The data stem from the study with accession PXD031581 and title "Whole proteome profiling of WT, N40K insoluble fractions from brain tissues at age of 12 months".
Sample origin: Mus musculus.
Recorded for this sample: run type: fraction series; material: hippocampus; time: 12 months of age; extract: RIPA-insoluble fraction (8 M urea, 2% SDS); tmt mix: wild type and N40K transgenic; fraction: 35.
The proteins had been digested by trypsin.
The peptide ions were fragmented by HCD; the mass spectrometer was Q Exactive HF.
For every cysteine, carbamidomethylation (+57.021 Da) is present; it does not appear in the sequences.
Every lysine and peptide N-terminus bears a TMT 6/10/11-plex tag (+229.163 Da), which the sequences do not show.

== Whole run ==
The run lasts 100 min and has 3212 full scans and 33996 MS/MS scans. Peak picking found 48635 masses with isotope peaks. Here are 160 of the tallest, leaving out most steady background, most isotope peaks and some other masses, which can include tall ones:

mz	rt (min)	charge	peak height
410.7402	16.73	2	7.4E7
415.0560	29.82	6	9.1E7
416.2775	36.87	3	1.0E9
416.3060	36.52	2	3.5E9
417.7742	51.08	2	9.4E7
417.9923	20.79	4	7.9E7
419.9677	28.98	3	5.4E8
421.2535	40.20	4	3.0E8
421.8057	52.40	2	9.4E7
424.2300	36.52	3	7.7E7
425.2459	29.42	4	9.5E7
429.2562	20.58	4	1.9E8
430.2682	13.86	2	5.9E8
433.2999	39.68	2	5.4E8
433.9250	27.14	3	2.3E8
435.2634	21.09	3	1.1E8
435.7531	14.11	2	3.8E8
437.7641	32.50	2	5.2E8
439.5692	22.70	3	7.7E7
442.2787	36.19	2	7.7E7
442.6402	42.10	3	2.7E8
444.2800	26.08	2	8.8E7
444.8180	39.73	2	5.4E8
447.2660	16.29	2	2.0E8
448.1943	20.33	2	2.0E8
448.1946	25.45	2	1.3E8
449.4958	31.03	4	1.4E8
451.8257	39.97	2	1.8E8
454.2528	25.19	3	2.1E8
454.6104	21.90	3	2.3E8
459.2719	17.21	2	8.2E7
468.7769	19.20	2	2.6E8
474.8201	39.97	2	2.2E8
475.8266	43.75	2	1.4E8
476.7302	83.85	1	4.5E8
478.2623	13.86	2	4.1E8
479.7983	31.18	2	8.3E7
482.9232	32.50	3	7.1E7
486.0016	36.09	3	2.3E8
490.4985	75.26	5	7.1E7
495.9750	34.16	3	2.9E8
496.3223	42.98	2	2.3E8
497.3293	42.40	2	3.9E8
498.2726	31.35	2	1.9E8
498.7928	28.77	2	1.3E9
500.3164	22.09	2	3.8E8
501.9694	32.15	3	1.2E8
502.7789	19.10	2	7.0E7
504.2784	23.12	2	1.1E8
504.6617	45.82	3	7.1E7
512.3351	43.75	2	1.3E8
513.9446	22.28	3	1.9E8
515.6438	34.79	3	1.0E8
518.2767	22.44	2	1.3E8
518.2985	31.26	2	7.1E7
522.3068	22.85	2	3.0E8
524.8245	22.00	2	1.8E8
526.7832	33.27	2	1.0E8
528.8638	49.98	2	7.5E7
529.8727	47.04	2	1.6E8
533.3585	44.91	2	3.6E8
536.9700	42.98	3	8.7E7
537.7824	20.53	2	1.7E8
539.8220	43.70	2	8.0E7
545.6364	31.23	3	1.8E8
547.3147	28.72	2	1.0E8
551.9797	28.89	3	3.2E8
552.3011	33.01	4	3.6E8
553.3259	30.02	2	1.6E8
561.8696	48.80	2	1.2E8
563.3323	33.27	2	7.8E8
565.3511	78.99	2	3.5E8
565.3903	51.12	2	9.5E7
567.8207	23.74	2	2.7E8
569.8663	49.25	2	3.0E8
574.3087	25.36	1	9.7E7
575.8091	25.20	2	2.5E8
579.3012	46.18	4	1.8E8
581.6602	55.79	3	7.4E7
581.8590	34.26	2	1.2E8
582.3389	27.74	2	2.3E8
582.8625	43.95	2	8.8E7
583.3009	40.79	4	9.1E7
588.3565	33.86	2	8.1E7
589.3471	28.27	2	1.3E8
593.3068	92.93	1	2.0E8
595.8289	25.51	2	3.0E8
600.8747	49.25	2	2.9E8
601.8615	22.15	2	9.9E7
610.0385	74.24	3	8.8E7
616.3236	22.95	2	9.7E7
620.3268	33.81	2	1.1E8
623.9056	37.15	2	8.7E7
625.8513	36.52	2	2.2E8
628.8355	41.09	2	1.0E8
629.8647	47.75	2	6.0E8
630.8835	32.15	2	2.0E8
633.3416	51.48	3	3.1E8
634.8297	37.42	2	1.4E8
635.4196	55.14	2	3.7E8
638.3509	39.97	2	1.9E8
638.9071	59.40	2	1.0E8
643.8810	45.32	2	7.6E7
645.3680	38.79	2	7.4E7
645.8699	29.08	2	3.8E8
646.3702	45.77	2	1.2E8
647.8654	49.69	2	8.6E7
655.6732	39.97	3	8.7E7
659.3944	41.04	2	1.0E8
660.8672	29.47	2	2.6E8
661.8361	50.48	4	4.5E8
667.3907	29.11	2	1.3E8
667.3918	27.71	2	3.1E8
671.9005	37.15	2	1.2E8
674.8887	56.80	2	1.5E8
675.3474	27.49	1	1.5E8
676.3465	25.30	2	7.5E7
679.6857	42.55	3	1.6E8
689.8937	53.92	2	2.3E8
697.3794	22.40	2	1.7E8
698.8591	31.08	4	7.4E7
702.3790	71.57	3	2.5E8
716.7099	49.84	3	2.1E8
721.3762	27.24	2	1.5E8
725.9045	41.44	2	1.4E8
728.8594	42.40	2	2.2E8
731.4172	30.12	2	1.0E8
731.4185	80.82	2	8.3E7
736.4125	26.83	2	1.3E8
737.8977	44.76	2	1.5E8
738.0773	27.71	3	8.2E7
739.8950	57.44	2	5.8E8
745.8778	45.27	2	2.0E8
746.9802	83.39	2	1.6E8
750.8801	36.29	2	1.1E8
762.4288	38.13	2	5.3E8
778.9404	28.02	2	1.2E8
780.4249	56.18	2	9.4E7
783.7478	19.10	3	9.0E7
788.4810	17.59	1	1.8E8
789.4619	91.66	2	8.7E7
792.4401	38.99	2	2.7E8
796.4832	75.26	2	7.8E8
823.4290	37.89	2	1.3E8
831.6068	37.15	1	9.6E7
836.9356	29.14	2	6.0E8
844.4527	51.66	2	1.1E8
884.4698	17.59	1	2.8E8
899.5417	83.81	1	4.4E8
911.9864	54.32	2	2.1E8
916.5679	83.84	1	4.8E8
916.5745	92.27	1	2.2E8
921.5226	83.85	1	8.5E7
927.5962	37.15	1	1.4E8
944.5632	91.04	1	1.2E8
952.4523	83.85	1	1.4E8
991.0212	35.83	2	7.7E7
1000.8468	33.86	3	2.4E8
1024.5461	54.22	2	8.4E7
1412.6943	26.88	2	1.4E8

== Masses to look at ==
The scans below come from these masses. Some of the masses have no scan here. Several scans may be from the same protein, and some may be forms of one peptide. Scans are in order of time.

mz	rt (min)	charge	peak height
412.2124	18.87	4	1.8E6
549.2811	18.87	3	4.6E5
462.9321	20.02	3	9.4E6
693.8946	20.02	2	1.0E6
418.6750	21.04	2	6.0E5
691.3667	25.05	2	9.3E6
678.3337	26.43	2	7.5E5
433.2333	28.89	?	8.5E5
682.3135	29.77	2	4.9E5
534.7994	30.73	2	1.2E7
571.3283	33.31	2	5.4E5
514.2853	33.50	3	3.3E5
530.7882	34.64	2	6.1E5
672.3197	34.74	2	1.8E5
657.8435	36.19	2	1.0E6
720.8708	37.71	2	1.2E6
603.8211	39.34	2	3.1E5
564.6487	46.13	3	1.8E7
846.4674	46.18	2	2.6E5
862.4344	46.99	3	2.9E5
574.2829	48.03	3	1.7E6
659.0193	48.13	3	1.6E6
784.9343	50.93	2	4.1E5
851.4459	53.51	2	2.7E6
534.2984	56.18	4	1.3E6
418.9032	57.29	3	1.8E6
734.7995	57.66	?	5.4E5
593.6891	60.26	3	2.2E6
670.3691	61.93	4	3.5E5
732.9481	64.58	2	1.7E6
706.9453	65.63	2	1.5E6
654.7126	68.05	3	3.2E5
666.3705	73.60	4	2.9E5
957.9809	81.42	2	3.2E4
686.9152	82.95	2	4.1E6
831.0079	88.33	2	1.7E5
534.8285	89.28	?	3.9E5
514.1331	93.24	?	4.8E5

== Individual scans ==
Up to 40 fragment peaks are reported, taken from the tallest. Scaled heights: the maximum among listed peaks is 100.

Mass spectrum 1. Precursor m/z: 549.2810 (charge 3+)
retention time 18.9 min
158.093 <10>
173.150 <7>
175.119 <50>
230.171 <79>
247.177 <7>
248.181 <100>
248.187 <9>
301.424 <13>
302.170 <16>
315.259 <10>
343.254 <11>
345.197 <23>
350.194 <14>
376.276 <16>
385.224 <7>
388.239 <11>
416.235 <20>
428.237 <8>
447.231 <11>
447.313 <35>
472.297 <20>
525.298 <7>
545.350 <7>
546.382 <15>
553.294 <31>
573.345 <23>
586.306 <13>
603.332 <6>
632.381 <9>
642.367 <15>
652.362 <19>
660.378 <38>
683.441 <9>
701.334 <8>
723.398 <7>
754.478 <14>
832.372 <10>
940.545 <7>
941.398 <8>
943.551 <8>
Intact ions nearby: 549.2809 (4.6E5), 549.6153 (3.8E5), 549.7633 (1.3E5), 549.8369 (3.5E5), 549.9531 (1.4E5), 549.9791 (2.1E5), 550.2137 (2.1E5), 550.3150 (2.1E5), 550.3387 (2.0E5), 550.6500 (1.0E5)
Annotation: y1-NH3 (158.09); y1 (175.12); whole tag (230.17); y5^2 (302.17); a1 (315.26); b1 (343.25); y3-NH3 (428.24); b2 (472.30); a3 (545.35); b3 (573.35); y5-NH3 (586.31); y5 (603.33); a4 (632.38); b4-H2O (642.37); b4 (660.38); y6-NH3 (701.33); y7-NH3 (832.37)
Sequences that fit:
* IETSHMDGTNRR: 99%

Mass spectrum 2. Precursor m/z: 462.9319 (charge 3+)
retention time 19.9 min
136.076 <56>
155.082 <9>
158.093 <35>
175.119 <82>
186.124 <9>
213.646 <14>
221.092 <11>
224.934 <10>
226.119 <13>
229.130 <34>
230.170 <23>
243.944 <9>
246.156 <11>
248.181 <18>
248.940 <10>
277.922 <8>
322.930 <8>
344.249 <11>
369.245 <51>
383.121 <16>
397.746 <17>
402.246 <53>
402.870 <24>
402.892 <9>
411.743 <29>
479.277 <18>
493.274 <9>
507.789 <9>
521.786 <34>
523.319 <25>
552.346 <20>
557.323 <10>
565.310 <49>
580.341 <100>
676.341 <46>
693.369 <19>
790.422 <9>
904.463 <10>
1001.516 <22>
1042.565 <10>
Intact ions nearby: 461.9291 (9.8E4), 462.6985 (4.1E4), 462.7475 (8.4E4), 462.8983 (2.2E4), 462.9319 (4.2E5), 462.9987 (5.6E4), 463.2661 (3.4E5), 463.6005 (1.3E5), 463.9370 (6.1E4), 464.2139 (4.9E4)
Annotation: imm. Y (136.08); internal PG (155.08); y1-NH3 (158.09); y1 (175.12); internal YG (221.09); internal PQ (226.12); y2-NH3 (229.13); whole tag (230.17); y2 (246.16); y4 (402.25); b6^2 (411.74); b7^2 (493.27); b8^2 (521.79); b3-NH3 (523.32); y5 (565.31); b4-NH3 (580.34); y6-NH3 (676.34); y6 (693.37); y7 (790.42); y9 (904.46); y10 (1001.52); b8 (1042.57)
Sequences that fit:
* RPGGPQYGVAR: 99%

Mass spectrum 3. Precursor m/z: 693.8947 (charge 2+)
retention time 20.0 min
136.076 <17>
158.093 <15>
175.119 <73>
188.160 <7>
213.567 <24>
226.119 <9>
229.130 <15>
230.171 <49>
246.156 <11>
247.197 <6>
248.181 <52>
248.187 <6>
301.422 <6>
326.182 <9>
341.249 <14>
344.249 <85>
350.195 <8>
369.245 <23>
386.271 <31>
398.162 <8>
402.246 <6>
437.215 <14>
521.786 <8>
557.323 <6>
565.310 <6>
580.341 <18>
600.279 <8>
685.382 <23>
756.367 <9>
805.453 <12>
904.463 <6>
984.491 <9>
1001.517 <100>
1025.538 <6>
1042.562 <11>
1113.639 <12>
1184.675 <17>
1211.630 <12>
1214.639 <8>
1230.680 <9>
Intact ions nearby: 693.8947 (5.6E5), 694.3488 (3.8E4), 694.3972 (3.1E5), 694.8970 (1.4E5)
Same neutral mass as scan 2, at another charge and at about the same time. The peaks in common include scan 2's b8, b8^2, y1, y2, y4, y5, y9 and y10.
Annotation: imm. Y (136.08); y1-NH3 (158.09); y1 (175.12); internal PQ (226.12); y2-NH3 (229.13); whole tag (230.17); y2 (246.16); b1 (386.27); y4 (402.25); internal PGGPQ (437.22); b8^2 (521.79); y5 (565.31); b4-NH3 (580.34); internal PGGPQY (600.28); precursor-NH3^2 (685.38); b6-NH3 (805.45); y9 (904.46); y10-NH3 (984.49); y10 (1001.52); b8-NH3 (1025.54); b8 (1042.56)
Sequences that fit:
* RPGGPQYGVAR: 99%

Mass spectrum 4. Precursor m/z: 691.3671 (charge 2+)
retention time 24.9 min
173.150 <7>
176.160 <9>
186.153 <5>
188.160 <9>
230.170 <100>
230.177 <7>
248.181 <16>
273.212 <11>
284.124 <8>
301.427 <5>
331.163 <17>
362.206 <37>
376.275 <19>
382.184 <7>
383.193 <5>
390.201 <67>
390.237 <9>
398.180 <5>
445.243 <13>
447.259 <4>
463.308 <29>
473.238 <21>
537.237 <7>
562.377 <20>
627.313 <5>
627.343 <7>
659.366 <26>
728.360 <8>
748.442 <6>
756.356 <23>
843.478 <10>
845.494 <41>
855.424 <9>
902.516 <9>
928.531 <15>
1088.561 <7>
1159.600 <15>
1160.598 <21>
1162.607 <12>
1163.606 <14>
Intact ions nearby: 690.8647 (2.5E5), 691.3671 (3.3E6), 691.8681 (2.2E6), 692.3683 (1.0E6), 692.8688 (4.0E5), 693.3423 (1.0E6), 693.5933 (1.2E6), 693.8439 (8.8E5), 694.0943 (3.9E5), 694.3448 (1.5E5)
Annotation: whole tag (230.17); internal PGE (284.12); a1 (362.21); y1 (376.28); internal PGEV (383.19); b1 (390.20); y2 (463.31); b2-CH4SO (473.24); b2 (537.24); y3 (562.38); b4-CH4SO (627.31); precursor-CH4SO^2 (659.37); y5 (748.44); b5-CH4SO (756.36); y6 (845.49); b6-CH4SO (855.42); y7-CH4SO (928.53)
Sequences that fit:
* CM[+15.9949]PGEVSK: 99%

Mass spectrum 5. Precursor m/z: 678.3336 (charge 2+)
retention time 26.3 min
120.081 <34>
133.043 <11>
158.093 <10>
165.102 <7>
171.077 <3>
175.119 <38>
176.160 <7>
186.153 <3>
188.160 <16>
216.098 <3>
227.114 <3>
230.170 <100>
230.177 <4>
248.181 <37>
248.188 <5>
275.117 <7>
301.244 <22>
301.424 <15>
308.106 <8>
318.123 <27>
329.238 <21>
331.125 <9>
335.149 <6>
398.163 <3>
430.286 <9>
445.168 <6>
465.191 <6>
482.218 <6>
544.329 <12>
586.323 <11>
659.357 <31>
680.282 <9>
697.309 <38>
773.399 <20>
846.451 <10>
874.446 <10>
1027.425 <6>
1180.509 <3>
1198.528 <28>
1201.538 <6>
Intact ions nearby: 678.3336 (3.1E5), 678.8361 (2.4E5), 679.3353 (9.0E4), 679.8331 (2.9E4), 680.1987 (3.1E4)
Annotation: imm. F (120.08); imm. C(cam) (133.04); y1-NH3 (158.09); y1 (175.12); internal TN (216.10); whole tag (230.17); a1 (301.24); internal FC (308.11); y2-NH3 (318.12); b1 (329.24); internal TND (331.13); y2 (335.15); y6-NH3^2 (398.16); b2 (430.29); internal TNDN (445.17); y3-NH3 (465.19); y3 (482.22); b3 (544.33); b4 (659.36); y5-NH3 (680.28); y5 (697.31); b5 (773.40); a6 (846.45); b6 (874.45); y8 (1027.43)
Sequences that fit:
* VTNDNTFCR: 99%

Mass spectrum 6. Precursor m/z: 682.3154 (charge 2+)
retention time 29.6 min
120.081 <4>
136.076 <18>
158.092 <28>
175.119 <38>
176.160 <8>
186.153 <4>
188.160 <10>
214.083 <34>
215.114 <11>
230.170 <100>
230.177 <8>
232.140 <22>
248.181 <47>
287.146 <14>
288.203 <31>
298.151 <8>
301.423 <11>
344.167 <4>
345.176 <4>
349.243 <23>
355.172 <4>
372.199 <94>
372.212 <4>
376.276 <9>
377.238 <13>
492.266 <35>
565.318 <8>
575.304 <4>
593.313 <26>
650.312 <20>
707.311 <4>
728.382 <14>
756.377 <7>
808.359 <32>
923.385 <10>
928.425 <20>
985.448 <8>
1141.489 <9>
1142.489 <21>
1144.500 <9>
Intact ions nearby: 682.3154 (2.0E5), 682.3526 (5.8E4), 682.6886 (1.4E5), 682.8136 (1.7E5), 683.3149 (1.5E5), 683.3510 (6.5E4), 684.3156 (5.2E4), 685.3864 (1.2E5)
Annotation: imm. F (120.08); imm. Y (136.08); y1-NH3 (158.09); y1 (175.12); y2-NH3 (215.11); whole tag (230.17); y2 (232.14); a1 (349.24); y4-CH4SO (372.20); b1 (377.24); b2 (492.27); a3 (565.32); b3-H2O (575.30); b3 (593.31); precursor-CH4SO^2 (650.31); y7-CH4SO (707.31); a4 (728.38); b4 (756.38); y8-CH4SO (808.36); y9-CH4SO (923.39); b6 (928.43); b7 (985.45)
Sequences that fit:
* FDTYGDGM[+15.9949]GR: 99%

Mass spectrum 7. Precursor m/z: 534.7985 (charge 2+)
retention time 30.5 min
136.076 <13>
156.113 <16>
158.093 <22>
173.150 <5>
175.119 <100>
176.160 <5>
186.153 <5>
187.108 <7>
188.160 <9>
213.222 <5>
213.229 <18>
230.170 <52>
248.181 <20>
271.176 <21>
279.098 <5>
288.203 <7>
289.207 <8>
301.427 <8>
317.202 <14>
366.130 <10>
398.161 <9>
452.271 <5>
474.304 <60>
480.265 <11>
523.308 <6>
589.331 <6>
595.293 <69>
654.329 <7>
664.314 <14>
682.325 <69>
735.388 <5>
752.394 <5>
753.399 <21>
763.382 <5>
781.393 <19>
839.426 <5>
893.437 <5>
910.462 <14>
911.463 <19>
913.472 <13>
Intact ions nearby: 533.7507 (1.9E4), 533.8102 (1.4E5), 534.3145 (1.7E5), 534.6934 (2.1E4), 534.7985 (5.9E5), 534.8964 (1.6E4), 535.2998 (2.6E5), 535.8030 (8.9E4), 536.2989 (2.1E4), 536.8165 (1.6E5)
Annotation: imm. Y (136.08); y1-NH3 (158.09); y1 (175.12); internal SV (187.11); whole tag (230.17); y2-NH3 (271.18); internal YD (279.10); y2 (288.20); a1 (289.21); b1 (317.20); internal YDS (366.13); a2 (452.27); y4 (474.30); b2 (480.27); y5 (589.33); b3 (595.29); a4 (654.33); b4-H2O (664.31); b4 (682.33); y6 (752.39); a5 (753.40); b5-H2O (763.38); b5 (781.39)
Sequences that fit:
* SYDSVIR: 99%

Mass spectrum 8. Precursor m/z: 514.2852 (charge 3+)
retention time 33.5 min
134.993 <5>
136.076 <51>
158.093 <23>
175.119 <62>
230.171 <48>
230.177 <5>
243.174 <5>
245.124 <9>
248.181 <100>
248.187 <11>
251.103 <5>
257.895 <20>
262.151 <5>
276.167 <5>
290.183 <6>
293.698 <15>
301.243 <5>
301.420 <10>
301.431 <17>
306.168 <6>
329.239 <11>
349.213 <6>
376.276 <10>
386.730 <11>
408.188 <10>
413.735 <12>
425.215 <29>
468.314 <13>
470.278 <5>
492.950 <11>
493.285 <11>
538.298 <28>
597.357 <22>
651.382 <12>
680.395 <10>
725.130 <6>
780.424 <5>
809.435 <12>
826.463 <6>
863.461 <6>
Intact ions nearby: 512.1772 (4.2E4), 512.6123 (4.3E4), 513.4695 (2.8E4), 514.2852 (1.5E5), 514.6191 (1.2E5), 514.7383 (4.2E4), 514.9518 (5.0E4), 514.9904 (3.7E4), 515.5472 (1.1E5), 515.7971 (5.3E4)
Annotation: imm. Y (136.08); y1-NH3 (158.09); y1 (175.12); whole tag (230.17); b2^2 (243.17); y2-NH3 (245.12); internal YS (251.10); y2 (262.15); a1 (301.24); b1 (329.24); y3-NH3 (408.19); y3 (425.22); b2-NH3 (468.31); precursor-CH4SO^3 (492.95); precursor-CH4SO^3 13C (493.29); y4 (538.30); b3-NH3 (597.36); y5 (651.38); y6 (780.42); b5-CH4SO (826.46); y7-CH4SO (863.46)
Sequences that fit:
* VREM[+15.9949]ELIYSR: 99%

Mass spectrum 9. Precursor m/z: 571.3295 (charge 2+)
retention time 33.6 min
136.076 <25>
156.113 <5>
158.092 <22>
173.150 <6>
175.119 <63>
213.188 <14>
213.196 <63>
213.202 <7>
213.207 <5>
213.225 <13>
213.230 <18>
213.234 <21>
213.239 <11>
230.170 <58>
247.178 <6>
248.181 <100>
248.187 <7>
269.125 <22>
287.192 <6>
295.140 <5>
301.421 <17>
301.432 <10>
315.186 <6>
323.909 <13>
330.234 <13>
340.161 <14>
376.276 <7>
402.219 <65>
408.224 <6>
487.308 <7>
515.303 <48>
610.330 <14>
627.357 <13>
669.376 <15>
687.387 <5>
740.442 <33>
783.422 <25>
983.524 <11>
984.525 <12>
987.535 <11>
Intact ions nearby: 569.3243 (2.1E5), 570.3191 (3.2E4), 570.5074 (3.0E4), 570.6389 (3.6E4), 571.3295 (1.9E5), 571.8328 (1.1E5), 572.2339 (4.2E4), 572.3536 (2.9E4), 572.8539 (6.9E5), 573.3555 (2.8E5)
Annotation: y1-NH3 (158.09); y1 (175.12); whole tag (230.17); internal PGN (269.13); b1 (287.19); internal PGNA (340.16); b2 (402.22); a3 (487.31); b3 (515.30); y6-NH3 (610.33); y6 (627.36); b5 (669.38); y7 (740.44); b6 (783.42)
Sequences that fit:
* GDLPGNALR: 99%

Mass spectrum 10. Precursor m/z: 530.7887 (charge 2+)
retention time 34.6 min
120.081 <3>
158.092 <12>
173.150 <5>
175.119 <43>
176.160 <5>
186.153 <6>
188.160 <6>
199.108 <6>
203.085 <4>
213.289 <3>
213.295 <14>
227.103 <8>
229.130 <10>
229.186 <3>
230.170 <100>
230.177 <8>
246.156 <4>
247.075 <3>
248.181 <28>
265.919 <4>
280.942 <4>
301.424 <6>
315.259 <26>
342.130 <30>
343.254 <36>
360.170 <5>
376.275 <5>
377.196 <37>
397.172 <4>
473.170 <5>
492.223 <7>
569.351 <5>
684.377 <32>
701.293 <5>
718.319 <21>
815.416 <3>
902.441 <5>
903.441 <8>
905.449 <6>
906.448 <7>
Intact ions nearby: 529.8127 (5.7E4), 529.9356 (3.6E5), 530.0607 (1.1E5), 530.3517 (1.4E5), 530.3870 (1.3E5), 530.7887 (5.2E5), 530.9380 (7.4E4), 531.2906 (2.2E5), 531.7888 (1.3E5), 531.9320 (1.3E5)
Annotation: y1-NH3 (158.09); y1 (175.12); internal PE-CO (199.11); internal MA (203.09); internal PE (227.10); y2-NH3 (229.13); whole tag (230.17); y2 (246.16); internal DM (247.08); a1 (315.26); internal PED (342.13); b1 (343.25); y3-NH3 (360.17); y3 (377.20); internal PEDM (473.17); y4 (492.22); b3 (569.35); b4 (684.38); y6-NH3 (701.29); y6 (718.32); b5 (815.42)
Sequences that fit:
* LPEDMAR: 99%

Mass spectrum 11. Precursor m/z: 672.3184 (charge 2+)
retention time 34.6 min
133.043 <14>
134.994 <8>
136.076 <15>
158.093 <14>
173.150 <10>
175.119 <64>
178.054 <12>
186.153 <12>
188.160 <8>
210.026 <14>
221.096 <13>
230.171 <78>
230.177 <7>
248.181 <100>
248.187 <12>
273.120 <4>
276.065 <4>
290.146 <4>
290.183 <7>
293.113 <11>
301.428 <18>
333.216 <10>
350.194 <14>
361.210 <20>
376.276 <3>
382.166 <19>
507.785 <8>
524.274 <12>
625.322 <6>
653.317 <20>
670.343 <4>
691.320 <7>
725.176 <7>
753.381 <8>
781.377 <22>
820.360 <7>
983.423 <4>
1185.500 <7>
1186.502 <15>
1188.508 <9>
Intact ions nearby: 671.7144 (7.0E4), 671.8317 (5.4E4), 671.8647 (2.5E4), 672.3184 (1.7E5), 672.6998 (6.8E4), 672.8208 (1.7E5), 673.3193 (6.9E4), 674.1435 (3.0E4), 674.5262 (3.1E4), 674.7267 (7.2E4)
Annotation: imm. C(cam) (133.04); imm. Y (136.08); y1-NH3 (158.09); y1 (175.12); whole tag (230.17); y2-NH3 (273.12); y2 (290.15); a1 (333.22); b1 (361.21); b2 (524.27); a3 (625.32); b3 (653.32); y5 (691.32); a4 (753.38); b4 (781.38); y6 (820.36); y7 (983.42)
Sequences that fit:
* MYEQLCDR: 99%

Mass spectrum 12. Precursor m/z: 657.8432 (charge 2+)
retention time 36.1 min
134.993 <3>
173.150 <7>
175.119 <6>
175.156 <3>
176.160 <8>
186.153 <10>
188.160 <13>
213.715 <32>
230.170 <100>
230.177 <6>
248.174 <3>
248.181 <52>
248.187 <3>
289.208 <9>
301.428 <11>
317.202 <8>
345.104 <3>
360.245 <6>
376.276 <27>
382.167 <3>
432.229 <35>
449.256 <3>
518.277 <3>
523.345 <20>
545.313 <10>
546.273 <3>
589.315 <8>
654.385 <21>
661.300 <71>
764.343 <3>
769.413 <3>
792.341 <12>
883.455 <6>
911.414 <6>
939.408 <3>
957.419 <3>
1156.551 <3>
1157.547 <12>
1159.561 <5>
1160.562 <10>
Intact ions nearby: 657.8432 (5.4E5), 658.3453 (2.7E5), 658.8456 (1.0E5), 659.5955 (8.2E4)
Annotation: whole tag (230.17); a1 (289.21); b1 (317.20); internal DND (345.10); y1 (376.28); b2 (432.23); a3 (518.28); y2 (523.35); b3 (546.27); y3 (654.39); b4 (661.30); a5 (764.34); y4 (769.41); b5 (792.34); y5 (883.46); a6 (911.41); b6 (939.41)
Sequences that fit:
* SDNDMFK: 99%

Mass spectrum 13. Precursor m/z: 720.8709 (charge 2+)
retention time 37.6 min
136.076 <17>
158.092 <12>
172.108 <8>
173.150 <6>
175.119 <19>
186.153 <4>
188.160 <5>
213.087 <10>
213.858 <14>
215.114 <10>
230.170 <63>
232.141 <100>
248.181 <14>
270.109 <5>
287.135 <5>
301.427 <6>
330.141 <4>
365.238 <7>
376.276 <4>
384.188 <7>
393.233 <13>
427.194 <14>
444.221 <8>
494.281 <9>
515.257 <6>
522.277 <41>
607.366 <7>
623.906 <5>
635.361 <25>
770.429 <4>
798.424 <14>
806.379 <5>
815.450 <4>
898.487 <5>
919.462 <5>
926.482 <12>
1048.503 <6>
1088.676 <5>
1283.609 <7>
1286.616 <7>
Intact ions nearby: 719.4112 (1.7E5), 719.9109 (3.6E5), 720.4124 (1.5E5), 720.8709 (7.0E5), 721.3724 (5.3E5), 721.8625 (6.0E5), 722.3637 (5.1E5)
Annotation: imm. Y (136.08); y1-NH3 (158.09); y1 (175.12); internal PD (213.09); y2-NH3 (215.11); whole tag (230.17); y2 (232.14); internal PDG (270.11); y3-NH3 (330.14); a1 (365.24); b1 (393.23); y4-NH3 (427.19); y4 (444.22); a2 (494.28); y5 (515.26); b2 (522.28); a3 (607.37); b3 (635.36); a4 (770.43); b4 (798.42); y7 (806.38); a5 (898.49); y8 (919.46); b5 (926.48); y9 (1048.50)
Sequences that fit:
* YEIYQAPDGR: 99%

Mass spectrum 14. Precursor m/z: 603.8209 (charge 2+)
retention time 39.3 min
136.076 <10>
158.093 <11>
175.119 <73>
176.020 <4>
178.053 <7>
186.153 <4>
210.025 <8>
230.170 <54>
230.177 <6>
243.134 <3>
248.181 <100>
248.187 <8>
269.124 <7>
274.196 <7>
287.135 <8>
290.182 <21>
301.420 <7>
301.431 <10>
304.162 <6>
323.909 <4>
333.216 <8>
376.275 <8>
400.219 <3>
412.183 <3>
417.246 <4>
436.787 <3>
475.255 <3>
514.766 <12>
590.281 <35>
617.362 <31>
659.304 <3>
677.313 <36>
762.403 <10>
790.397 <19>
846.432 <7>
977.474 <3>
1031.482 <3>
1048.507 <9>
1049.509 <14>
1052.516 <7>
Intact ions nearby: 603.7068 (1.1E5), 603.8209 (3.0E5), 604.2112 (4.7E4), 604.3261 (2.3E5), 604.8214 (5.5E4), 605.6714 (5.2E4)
Annotation: y1-NH3 (158.09); y1 (175.12); whole tag (230.17); internal LE (243.13); y2-NH3 (287.14); y2 (304.16); a1 (333.22); y3-NH3 (400.22); y3 (417.25); b2 (475.26); b3 (590.28); y5 (617.36); b4-H2O (659.30); b4 (677.31); a5 (762.40); b5 (790.40); y7 (846.43)
Sequences that fit:
* MNDSLLER: 99%

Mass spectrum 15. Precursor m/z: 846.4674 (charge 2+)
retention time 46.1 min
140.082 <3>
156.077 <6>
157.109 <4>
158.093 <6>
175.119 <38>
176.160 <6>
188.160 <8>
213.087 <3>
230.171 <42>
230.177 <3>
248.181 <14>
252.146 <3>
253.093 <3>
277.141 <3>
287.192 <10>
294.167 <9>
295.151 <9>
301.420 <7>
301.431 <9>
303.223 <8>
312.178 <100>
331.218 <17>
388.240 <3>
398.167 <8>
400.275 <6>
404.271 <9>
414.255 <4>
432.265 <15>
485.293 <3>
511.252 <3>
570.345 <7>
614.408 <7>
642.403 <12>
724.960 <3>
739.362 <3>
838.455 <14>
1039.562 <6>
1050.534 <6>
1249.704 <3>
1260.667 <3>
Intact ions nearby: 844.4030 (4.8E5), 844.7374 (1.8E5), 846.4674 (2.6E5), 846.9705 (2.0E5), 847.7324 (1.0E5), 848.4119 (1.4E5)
Annotation: y1-H2O (157.11); y1-NH3 (158.09); y1 (175.12); internal PD (213.09); whole tag (230.17); internal DH (253.09); y2-H2O (294.17); y2-NH3 (295.15); a1 (303.22); y2 (312.18); b1 (331.22); internal PDGQ (398.17); a2 (404.27); b2-H2O (414.26); b2 (432.27); internal PDGQI (511.25); a4 (614.41); b4 (642.40); y7 (838.46); b8 (1039.56); y9 (1050.53); y11 (1260.67)
Sequences that fit:
* TTPLPDGQILDHR: 99%

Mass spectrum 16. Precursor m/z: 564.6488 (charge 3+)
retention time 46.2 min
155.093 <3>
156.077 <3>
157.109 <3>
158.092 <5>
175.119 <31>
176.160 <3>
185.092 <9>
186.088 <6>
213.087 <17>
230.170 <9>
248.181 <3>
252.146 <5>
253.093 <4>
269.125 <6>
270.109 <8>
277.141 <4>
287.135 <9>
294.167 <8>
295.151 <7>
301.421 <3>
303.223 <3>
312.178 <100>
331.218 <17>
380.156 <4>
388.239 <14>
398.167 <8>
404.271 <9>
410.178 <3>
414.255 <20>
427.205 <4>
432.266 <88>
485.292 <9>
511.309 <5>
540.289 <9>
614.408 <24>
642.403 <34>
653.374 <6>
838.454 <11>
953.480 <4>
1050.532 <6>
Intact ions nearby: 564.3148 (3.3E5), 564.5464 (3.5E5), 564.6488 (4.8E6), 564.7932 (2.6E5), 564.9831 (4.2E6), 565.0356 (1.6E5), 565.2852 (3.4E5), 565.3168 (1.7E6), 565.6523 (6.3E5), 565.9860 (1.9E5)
Same neutral mass as scan 15, at another charge and at about the same time. The peaks in common include scan 15's b1, b2, b4, y1, y2, y7 and y9.
Annotation: y1-H2O (157.11); y1-NH3 (158.09); y1 (175.12); internal PD-CO (185.09); internal GQ (186.09); internal PD (213.09); whole tag (230.17); internal DH (253.09); internal PDG (270.11); y2-H2O (294.17); y2-NH3 (295.15); a1 (303.22); y2 (312.18); b1 (331.22); internal PDGQ (398.17); a2 (404.27); y3-NH3 (410.18); b2-H2O (414.26); y3 (427.21); b2 (432.27); b3-H2O (511.31); y4 (540.29); a4 (614.41); b4 (642.40); y5 (653.37); y7 (838.45); y8 (953.48); y9 (1050.53)
Sequences that fit:
* TTPLPDGQILDHR: 99%

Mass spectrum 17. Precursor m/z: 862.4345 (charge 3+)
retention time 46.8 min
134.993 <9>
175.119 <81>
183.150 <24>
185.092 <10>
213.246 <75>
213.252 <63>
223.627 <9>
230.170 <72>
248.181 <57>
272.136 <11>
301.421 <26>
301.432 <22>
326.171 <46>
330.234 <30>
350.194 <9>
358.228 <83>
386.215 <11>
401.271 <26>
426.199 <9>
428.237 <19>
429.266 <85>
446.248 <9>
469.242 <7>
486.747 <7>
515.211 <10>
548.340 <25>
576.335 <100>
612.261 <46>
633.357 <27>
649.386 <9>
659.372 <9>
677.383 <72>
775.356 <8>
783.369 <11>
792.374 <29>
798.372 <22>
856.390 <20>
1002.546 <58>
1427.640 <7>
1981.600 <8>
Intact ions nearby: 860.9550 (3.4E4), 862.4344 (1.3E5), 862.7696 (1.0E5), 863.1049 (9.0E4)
Annotation: y1 (175.12); internal PS (185.09); y3^2 (223.63); whole tag (230.17); y2-H2O (272.14); internal PID (326.17); a1 (330.23); b1 (358.23); a2 (401.27); internal PPSGS (426.20); y3-H2O (428.24); b2 (429.27); y3 (446.25); y9^2 (486.75); internal PSGSAD (515.21); a3 (548.34); b3 (576.34); a4 (649.39); b4-H2O (659.37); b4 (677.38); y16-H2O^2 (783.37); y16^2 (792.37); y8-NH3 (856.39); b7 (1002.55)
Sequences that fit:
* QAFTPIDPPSGSADVSPAGDRDR: 90%

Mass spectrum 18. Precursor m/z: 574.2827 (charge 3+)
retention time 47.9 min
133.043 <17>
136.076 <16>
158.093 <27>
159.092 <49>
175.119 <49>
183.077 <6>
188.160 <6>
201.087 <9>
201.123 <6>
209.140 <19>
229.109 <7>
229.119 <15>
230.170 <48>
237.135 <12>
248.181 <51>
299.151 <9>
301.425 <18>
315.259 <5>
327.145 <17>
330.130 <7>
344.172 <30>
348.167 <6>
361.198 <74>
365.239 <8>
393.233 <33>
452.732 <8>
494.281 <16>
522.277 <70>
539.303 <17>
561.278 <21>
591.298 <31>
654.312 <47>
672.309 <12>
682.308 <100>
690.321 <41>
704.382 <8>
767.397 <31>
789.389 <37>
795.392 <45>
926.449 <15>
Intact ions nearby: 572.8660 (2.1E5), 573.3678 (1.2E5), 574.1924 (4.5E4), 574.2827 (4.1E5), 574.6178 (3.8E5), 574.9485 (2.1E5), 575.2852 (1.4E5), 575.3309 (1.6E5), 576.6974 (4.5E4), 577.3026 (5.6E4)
Annotation: imm. C(cam) (133.04); imm. Y (136.08); y1-NH3 (158.09); imm. W (159.09); y1 (175.12); internal EA-H2O (183.08); internal EA (201.09); internal VE-CO (201.12); internal HV-CO (209.14); internal VE (229.12); whole tag (230.17); internal HV (237.14); internal EAE (330.13); y2-NH3 (344.17); y2 (361.20); a1 (365.24); b1 (393.23); a2 (494.28); b2 (522.28); y4 (561.28); a3 (654.31); y5-H2O (672.31); b3 (682.31); y5 (690.32); a4 (767.40); y6 (789.39); b4 (795.39); y7 (926.45)
Sequences that fit:
* YECLHVEAEWR: 99%

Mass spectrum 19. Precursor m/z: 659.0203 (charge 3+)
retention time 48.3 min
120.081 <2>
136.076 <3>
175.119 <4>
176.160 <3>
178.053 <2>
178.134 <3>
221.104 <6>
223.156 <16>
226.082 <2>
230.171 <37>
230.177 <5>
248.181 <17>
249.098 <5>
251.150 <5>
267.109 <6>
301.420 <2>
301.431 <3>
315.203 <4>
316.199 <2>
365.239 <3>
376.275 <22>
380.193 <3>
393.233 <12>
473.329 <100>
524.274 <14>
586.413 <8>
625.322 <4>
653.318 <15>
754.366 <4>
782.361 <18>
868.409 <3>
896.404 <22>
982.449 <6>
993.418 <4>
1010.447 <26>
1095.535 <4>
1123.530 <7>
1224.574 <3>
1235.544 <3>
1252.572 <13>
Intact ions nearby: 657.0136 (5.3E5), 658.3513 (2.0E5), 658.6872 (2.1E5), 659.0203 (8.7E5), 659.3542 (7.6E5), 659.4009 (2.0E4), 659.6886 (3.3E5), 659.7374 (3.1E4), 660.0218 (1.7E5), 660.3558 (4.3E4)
Annotation: imm. Y (136.08); internal HI-CO (223.16); whole tag (230.17); internal EH-H2O (249.10); internal HI (251.15); internal EH (267.11); a1 (365.24); y1 (376.28); internal LEH (380.19); b1 (393.23); y2 (473.33); b2 (524.27); y3 (586.41); a3 (625.32); b3 (653.32); a4 (754.37); b4 (782.36); a5 (868.41); b5 (896.40); a6 (982.45); b6-NH3 (993.42); b6 (1010.45); a7 (1095.54); b7 (1123.53); a8 (1224.57); b8-NH3 (1235.54); b8 (1252.57)
Sequences that fit:
* YMEENNLEHIPK: 99%

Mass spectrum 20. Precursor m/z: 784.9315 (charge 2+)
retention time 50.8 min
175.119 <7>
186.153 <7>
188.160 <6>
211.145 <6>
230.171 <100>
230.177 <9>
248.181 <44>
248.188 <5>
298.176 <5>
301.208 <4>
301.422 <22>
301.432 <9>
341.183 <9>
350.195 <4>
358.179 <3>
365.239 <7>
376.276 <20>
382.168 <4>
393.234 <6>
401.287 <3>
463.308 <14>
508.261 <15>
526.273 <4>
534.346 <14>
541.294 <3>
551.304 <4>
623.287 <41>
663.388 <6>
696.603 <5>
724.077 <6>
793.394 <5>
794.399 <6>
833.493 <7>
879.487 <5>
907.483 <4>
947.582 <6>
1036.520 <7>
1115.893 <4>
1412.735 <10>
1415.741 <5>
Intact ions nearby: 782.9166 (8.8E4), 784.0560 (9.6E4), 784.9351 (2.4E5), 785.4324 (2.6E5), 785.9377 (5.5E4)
Annotation: whole tag (230.17); a1 (365.24); y1 (376.28); b1 (393.23); y2 (463.31); b2 (508.26); y3 (534.35); b3 (623.29); y4 (663.39); b5 (793.39); y6 (833.49)
Sequences that fit:
* YDDLGLEASK: 99%

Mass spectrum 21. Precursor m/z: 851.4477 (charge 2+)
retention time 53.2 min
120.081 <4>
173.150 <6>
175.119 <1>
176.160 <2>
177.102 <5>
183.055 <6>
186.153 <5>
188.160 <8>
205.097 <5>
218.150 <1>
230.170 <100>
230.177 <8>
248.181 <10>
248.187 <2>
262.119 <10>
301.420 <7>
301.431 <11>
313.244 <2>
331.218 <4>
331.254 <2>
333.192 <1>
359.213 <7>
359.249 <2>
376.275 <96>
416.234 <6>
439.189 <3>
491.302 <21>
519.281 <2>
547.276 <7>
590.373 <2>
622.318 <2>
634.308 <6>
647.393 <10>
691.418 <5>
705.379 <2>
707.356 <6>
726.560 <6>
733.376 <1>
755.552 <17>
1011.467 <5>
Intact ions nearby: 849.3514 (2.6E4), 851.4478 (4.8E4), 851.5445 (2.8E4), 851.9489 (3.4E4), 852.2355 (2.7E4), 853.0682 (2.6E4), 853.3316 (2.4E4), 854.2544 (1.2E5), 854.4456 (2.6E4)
Annotation: whole tag (230.17); a1 (331.22); b1 (359.21); y1-NH3 (359.25); y1 (376.28); b2 (416.23); y2 (491.30); a3 (519.28); b3 (547.28); b4 (634.31); y4 (691.42); a5 (705.38); b5 (733.38); b7 (1011.47)
Sequences that fit:
* EGMSVYDSLDK: 99%

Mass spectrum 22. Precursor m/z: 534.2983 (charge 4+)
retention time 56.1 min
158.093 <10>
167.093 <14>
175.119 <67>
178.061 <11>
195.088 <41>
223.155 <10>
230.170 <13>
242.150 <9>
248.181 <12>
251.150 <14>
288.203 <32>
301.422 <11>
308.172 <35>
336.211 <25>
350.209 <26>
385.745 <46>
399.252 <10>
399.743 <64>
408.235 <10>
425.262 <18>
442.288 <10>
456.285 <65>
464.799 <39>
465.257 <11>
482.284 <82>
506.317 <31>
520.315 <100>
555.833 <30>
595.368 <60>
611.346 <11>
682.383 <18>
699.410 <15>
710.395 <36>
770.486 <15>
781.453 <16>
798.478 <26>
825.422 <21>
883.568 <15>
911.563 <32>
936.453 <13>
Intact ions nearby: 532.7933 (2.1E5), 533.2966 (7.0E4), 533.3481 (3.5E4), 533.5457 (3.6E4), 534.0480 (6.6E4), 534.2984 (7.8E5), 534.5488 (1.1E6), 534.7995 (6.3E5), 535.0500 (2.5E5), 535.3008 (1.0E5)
Annotation: y1-NH3 (158.09); internal GH-CO (167.09); y1 (175.12); internal GH (195.09); internal HL-CO (223.16); whole tag (230.17); internal LQ (242.15); internal HL (251.15); y2 (288.20); internal LGH (308.17); b4^2 (350.21); b5^2 (399.74); y3-NH3 (408.24); y3 (425.26); b6^2 (456.29); y4-NH3 (465.26); y4 (482.28); b7^2 (520.32); b8^2 (555.83); y5 (595.37); b3-NH3 (611.35); b4-NH3 (682.38); b4 (699.41); y6 (710.40); a5 (770.49); b5-NH3 (781.45); b5 (798.48); y7 (825.42); a6 (883.57); b6 (911.56); y8-NH3 (936.45)
Sequences that fit:
* RQNAVLQAAQDDLGHLR: 99%

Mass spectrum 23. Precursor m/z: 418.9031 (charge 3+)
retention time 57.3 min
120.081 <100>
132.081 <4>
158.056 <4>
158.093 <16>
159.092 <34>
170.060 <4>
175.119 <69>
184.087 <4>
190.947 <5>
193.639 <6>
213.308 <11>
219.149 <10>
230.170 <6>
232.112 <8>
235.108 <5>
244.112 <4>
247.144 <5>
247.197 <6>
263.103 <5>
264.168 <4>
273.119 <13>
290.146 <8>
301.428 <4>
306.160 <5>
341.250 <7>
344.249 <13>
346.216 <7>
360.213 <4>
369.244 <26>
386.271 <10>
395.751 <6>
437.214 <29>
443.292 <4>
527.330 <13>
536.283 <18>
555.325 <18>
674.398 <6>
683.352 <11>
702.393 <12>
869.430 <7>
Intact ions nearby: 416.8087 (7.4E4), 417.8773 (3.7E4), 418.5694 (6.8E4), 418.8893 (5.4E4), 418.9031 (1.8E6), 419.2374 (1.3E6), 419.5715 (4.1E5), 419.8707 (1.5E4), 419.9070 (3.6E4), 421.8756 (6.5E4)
Annotation: imm. F (120.08); y1-NH3 (158.09); imm. W (159.09); y1 (175.12); b1^2 (193.64); internal FV-CO (219.15); whole tag (230.17); internal FD-CO (235.11); internal FV (247.14); internal FD (263.10); y2-NH3 (273.12); y2 (290.15); b3^2 (360.21); b1 (386.27); y3 (437.21); y4 (536.28); b2-NH3 (555.33); y5 (683.35); b3-NH3 (702.39); y6 (869.43)
Sequences that fit:
* RWFVFDR: 99%

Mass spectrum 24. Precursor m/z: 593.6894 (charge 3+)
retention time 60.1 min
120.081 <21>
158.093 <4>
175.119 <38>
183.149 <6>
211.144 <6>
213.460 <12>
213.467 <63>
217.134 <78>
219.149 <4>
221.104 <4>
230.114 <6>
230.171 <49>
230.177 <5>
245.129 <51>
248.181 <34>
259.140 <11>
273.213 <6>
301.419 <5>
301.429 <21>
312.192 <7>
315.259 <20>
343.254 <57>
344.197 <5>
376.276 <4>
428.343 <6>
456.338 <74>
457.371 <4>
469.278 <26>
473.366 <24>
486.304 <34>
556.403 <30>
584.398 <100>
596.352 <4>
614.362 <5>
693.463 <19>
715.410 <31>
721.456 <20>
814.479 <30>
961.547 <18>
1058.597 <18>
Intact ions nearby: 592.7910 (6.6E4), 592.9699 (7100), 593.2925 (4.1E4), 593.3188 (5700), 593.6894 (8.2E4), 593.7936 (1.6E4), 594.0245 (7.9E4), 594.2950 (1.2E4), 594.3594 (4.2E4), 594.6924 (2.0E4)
Annotation: imm. F (120.08); y1-NH3 (158.09); y1 (175.12); internal PL-CO (183.15); internal PL (211.14); internal PF-CO (217.13); internal TQ (230.11); whole tag (230.17); internal PF (245.13); y2-NH3 (259.14); internal PLT (312.19); a1 (315.26); b1 (343.25); internal PFV (344.20); a2 (428.34); b2 (456.34); y4-NH3 (469.28); y4 (486.30); a3 (556.40); b3 (584.40); y5-H2O (596.35); y5 (614.36); a4 (693.46); y6 (715.41); b4 (721.46); y7 (814.48); y8 (961.55); y9 (1058.60)
Sequences that fit:
* LLQHPFVTQPLTR: 99%

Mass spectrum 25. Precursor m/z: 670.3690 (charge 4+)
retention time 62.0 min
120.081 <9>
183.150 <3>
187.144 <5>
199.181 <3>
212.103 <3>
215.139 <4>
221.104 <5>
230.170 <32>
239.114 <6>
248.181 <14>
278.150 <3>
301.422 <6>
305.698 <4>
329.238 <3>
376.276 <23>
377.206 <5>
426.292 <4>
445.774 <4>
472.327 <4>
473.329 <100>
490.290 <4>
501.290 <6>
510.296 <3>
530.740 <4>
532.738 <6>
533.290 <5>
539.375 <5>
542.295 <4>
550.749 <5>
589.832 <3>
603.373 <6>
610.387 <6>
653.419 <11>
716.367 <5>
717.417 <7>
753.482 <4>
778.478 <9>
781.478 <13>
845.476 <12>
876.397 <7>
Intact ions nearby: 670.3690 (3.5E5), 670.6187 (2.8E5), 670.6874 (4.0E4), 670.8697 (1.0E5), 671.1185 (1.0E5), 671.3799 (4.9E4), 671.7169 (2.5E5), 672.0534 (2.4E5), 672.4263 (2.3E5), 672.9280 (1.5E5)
Annotation: imm. F (120.08); internal TL-CO (187.14); internal NP (212.10); internal TL (215.14); internal HT-H2O (221.10); whole tag (230.17); internal HT (239.11); y3^2 (305.70); y1 (376.28); b1 (377.21); b2-CH4SO (426.29); y2 (473.33); b2 (490.29); b7-H2O^2 (533.29); b3-CH4SO (539.38); b7^2 (542.30); b8-H2O^2 (589.83); b3 (603.37); y3 (610.39); b4-CH4SO (653.42); b4 (717.42); y5 (778.48); b5-CH4SO (781.48); b5 (845.48)
Sequences that fit:
* M[+15.9949]LINQHTLLFGGDTNPAHPK: 99%

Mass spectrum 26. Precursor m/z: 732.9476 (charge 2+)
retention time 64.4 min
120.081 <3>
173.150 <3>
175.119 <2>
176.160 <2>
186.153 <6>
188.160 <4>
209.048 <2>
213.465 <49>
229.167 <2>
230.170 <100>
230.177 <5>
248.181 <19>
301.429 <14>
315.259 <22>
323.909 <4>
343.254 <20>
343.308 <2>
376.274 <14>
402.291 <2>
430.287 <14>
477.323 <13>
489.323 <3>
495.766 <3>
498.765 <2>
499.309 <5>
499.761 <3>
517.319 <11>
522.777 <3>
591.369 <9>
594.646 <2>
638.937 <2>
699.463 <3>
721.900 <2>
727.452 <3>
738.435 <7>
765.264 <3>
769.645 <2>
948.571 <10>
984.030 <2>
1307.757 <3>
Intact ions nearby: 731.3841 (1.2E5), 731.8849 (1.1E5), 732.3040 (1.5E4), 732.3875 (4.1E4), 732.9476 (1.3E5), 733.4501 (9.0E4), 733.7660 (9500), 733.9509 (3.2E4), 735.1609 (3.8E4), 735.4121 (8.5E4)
Annotation: imm. F (120.08); whole tag (230.17); a1 (315.26); b1 (343.25); y1 (376.27); a2 (402.29); b2 (430.29); y2 (477.32); a3 (489.32); b3-H2O (499.31); b3 (517.32); y3 (591.37); a5 (699.46); b5 (727.45); y4 (738.44); y6 (948.57)
Sequences that fit:
* ISSPLFNTK: 99%

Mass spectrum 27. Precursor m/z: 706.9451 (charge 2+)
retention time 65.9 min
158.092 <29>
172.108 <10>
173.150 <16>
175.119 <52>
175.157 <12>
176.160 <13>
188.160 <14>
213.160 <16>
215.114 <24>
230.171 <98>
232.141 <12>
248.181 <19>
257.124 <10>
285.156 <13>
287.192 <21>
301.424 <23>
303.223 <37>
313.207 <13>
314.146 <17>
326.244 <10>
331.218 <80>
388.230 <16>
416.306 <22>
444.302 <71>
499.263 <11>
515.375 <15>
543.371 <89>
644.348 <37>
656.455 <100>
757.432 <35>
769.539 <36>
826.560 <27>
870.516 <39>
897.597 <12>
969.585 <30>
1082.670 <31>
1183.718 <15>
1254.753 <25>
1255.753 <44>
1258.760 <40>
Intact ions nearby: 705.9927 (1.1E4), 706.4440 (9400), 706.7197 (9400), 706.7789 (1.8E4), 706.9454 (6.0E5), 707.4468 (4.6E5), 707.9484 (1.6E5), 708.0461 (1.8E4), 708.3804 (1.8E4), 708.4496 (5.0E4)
Annotation: y1-NH3 (158.09); y1 (175.12); internal LV (213.16); y2-NH3 (215.11); whole tag (230.17); y2 (232.14); internal GAQ (257.12); internal QGV (285.16); a1 (303.22); internal GAQG (314.15); internal LVL (326.24); b1 (331.22); y4 (388.23); a2 (416.31); b2 (444.30); y5-NH3 (499.26); a3 (515.38); b3 (543.37); y7 (644.35); b4 (656.46); y8 (757.43); b5 (769.54); b6 (826.56); y9 (870.52); b7 (897.60); y10 (969.59); b9 (1082.67)
Sequences that fit:
* TLVLIGAQGVGR: 99%

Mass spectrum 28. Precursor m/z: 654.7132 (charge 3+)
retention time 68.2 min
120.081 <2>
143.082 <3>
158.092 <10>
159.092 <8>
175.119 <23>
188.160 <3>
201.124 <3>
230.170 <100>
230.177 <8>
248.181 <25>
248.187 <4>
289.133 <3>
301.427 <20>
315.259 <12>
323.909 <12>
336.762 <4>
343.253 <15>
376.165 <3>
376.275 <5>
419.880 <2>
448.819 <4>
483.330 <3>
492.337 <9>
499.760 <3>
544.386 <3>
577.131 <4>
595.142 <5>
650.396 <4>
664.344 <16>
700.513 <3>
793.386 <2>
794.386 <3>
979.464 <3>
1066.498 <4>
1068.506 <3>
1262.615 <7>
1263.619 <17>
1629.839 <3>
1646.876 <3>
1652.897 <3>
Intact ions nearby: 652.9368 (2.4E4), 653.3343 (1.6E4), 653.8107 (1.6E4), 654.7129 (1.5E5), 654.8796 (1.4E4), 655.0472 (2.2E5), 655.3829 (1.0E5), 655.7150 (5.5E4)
Annotation: y1-NH3 (158.09); imm. W (159.09); y1 (175.12); whole tag (230.17); y2-NH3 (289.13); a1 (315.26); b1 (343.25); y3-NH3 (376.17); b4^2 (448.82); b5-H2O^2 (483.33); b5^2 (492.34); y6 (664.34); b2 (700.51); y7 (793.39); y8 (979.46); y9 (1066.50); y11 (1262.62)
Sequences that fit:
* IKPVSWETGISMR: 99%

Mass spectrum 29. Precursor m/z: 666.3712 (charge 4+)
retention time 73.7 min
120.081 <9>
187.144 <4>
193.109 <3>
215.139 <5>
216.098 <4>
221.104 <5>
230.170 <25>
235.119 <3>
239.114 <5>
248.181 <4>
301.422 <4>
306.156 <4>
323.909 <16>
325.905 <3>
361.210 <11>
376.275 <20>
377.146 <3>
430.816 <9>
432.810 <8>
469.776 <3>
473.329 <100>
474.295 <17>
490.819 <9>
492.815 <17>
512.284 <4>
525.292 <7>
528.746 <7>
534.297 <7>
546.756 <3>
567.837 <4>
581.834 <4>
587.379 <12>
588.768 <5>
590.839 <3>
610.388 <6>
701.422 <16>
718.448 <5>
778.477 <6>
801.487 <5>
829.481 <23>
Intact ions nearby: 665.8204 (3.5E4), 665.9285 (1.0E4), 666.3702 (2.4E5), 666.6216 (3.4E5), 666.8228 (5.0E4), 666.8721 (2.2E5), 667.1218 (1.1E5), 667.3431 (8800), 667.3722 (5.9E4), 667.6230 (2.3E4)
Against scan 25, this peptide measures about 15.99 Da lighter. Shared peaks include scan 25's y1, y2, y3 and y5. Moved by the same mass: scan 25's b1 to 361.21, b2 to 474.30, b3 to 587.38, b4 to 701.42, b5 to 829.48.
Annotation: imm. F (120.08); internal TL-CO (187.14); internal TL (215.14); internal TN (216.10); internal HT-H2O (221.10); whole tag (230.17); internal HP (235.12); internal HT (239.11); internal PAH (306.16); b1 (361.21); y1 (376.28); internal FGGD (377.15); y2 (473.33); b2 (474.30); b7-H2O^2 (525.29); b7^2 (534.30); b8-H2O^2 (581.83); b3 (587.38); b8^2 (590.84); y3 (610.39); b4 (701.42); y5 (778.48); a5 (801.49); b5 (829.48)
Sequences that fit:
* MLINQHTLLFGGDTNPAHPK: 99%

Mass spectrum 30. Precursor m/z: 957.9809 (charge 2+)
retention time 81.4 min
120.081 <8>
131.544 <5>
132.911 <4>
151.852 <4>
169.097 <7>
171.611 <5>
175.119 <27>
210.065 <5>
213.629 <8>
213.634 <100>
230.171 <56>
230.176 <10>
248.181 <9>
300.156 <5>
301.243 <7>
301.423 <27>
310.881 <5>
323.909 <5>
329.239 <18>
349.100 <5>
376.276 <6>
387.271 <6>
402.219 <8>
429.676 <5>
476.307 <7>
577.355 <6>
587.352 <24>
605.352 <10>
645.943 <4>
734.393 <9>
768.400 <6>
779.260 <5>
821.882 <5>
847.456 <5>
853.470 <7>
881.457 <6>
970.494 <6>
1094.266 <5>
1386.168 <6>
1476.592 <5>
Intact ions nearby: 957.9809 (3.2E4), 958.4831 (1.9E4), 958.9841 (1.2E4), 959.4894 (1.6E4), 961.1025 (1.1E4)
Annotation: imm. F (120.08); y1 (175.12); whole tag (230.17); internal AEV (300.16); a1 (301.24); b1 (329.24); y3 (387.27); b2 (476.31); a3 (577.36); y5 (587.35); b3 (605.35); b4 (734.39); a5 (853.47); b5 (881.46); y9-CH4SO (970.49)
Sequences that fit:
* VFEEFM[+15.9949]QGDAEVLR: 99%

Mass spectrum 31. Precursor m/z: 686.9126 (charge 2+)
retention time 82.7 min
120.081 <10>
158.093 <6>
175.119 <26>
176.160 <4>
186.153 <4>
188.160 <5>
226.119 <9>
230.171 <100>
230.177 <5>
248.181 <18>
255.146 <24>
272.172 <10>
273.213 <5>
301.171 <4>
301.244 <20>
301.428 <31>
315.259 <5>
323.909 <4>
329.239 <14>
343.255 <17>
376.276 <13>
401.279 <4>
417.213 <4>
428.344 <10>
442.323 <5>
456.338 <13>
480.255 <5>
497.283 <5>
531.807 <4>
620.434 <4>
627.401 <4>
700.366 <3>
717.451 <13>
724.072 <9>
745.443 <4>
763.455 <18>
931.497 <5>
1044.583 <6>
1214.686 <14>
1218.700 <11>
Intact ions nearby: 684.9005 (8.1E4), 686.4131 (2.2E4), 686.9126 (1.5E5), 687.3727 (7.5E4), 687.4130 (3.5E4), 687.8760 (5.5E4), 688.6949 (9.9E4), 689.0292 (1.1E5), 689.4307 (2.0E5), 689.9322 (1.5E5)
Annotation: imm. F (120.08); y1-NH3 (158.09); y1 (175.12); whole tag (230.17); y2-NH3 (255.15); y2 (272.17); a1 (301.24); b1 (329.24); b2 (442.32); y4-NH3 (480.26); y4 (497.28); b5-H2O (745.44); b5 (763.46); y8 (931.50); y9 (1044.58)
Sequences that fit:
* VLSFSIPQPR: 95%

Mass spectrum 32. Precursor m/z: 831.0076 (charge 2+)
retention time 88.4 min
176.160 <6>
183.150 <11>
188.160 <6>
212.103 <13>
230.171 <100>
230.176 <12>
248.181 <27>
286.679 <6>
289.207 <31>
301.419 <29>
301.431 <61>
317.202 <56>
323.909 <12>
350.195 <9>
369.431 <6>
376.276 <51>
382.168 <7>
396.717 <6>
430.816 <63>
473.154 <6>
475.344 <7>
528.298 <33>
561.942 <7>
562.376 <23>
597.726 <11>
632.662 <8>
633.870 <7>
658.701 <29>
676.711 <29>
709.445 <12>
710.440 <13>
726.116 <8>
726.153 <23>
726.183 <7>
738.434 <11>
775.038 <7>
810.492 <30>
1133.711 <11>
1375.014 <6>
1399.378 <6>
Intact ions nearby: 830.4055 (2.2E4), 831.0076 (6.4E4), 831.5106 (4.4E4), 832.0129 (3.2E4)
Annotation: whole tag (230.17); a1 (289.21); b1 (317.20); y1 (376.28); y2 (475.34); b3 (528.30); y3 (562.38); y4 (709.45); a5 (710.44); b5 (738.43); y5 (810.49); y8 (1133.71)
Sequences that fit:
* SPNPLLTFSVK: 99%

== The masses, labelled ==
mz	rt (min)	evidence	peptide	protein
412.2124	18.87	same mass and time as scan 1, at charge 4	IETSHMDGTNRR	Nid1
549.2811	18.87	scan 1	IETSHMDGTNRR	Nid1
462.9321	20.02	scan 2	RPGGPQYGVAR	Ptk2b
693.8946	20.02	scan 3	RPGGPQYGVAR	Ptk2b
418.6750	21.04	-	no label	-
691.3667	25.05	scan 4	CM[+15.9949]PGEVSK	Nid1
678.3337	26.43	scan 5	VTNDNTFCR	Ccn2
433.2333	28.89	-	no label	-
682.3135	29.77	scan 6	FDTYGDGM[+15.9949]GR	Grm3
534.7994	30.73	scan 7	SYDSVIR	Grm3
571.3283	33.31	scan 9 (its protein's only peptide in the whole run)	GDLPGNALR	Tmem260 (rests on one peptide)
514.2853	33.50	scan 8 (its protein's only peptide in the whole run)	VREM[+15.9949]ELIYSR	Mvp (rests on one peptide)
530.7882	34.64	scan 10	LPEDMAR	Cdc42bpb
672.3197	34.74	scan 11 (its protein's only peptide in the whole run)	MYEQLCDR	Cmip (rests on one peptide)
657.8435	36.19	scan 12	SDNDMFK	Rabep1
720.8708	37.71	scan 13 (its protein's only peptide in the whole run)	YEIYQAPDGR	Grid1 (rests on one peptide)
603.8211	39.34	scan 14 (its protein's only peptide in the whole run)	MNDSLLER	Tmem63a (rests on one peptide)
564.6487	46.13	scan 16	TTPLPDGQILDHR	Itpka
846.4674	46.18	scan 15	TTPLPDGQILDHR	Itpka
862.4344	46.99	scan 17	QAFTPIDPPSGSADVSPAGDRDR	Tsc1
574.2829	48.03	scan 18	YECLHVEAEWR	Ptk2b
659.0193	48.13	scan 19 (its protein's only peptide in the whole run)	YMEENNLEHIPK	Osbpl6 (rests on one peptide)
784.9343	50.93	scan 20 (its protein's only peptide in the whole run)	YDDLGLEASK	Limd1 (rests on one peptide)
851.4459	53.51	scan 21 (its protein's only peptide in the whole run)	EGMSVYDSLDK	Araf (rests on one peptide)
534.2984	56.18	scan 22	RQNAVLQAAQDDLGHLR	Rabep1
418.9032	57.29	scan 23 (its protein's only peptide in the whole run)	RWFVFDR	Phldb1 (or a close relative) (rests on one peptide)
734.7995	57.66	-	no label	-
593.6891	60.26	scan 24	LLQHPFVTQPLTR	Map4k3
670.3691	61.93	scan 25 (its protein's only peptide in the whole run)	M[+15.9949]LINQHTLLFGGDTNPAHPK	Pdk3 (rests on one peptide)
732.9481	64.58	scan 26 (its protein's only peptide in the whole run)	ISSPLFNTK	Ogt (rests on one peptide)
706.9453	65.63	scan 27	TLVLIGAQGVGR	Mpp2 (or a close relative)
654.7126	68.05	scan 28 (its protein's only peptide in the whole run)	IKPVSWETGISMR	Nrp1 (rests on one peptide)
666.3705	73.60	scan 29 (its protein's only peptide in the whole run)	MLINQHTLLFGGDTNPAHPK	Pdk3 (rests on one peptide)
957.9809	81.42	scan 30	VFEEFM[+15.9949]QGDAEVLR	Itpka
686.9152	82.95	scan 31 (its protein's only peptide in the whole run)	VLSFSIPQPR	Akna (rests on one peptide)
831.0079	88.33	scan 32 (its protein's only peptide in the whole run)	SPNPLLTFSVK	Phldb2 (rests on one peptide)
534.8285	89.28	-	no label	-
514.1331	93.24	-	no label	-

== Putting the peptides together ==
- Scans 1 and 4: 2 peptides of Nidogen-1 (Nid1, P10493). These scans cover residues 837-844 and 1088-1099 of its 1245 residues.
- Scans 2, 3 and 18: 2 peptides of Protein-tyrosine kinase 2-beta (Ptk2b, Q9QVP9). These scans cover residues 118-128 and 412-422 of its 1009 residues.
- Scans 6 and 7: 2 peptides of Metabotropic glutamate receptor 3 (Grm3, Q9QYS2). These scans cover residues 255-261 and 456-465 of its 879 residues.
- Scans 12 and 22: 2 peptides of Rab GTPase-binding effector protein 1 (Rabep1, O35551). These scans cover residues 59-75 and 393-399 of its 862 residues.
- Scans 15, 16 and 30: 2 peptides of Inositol-trisphosphate 3-kinase A (Itpka, Q8R071). These scans cover residues 356-369 and 418-430 of its 459 residues.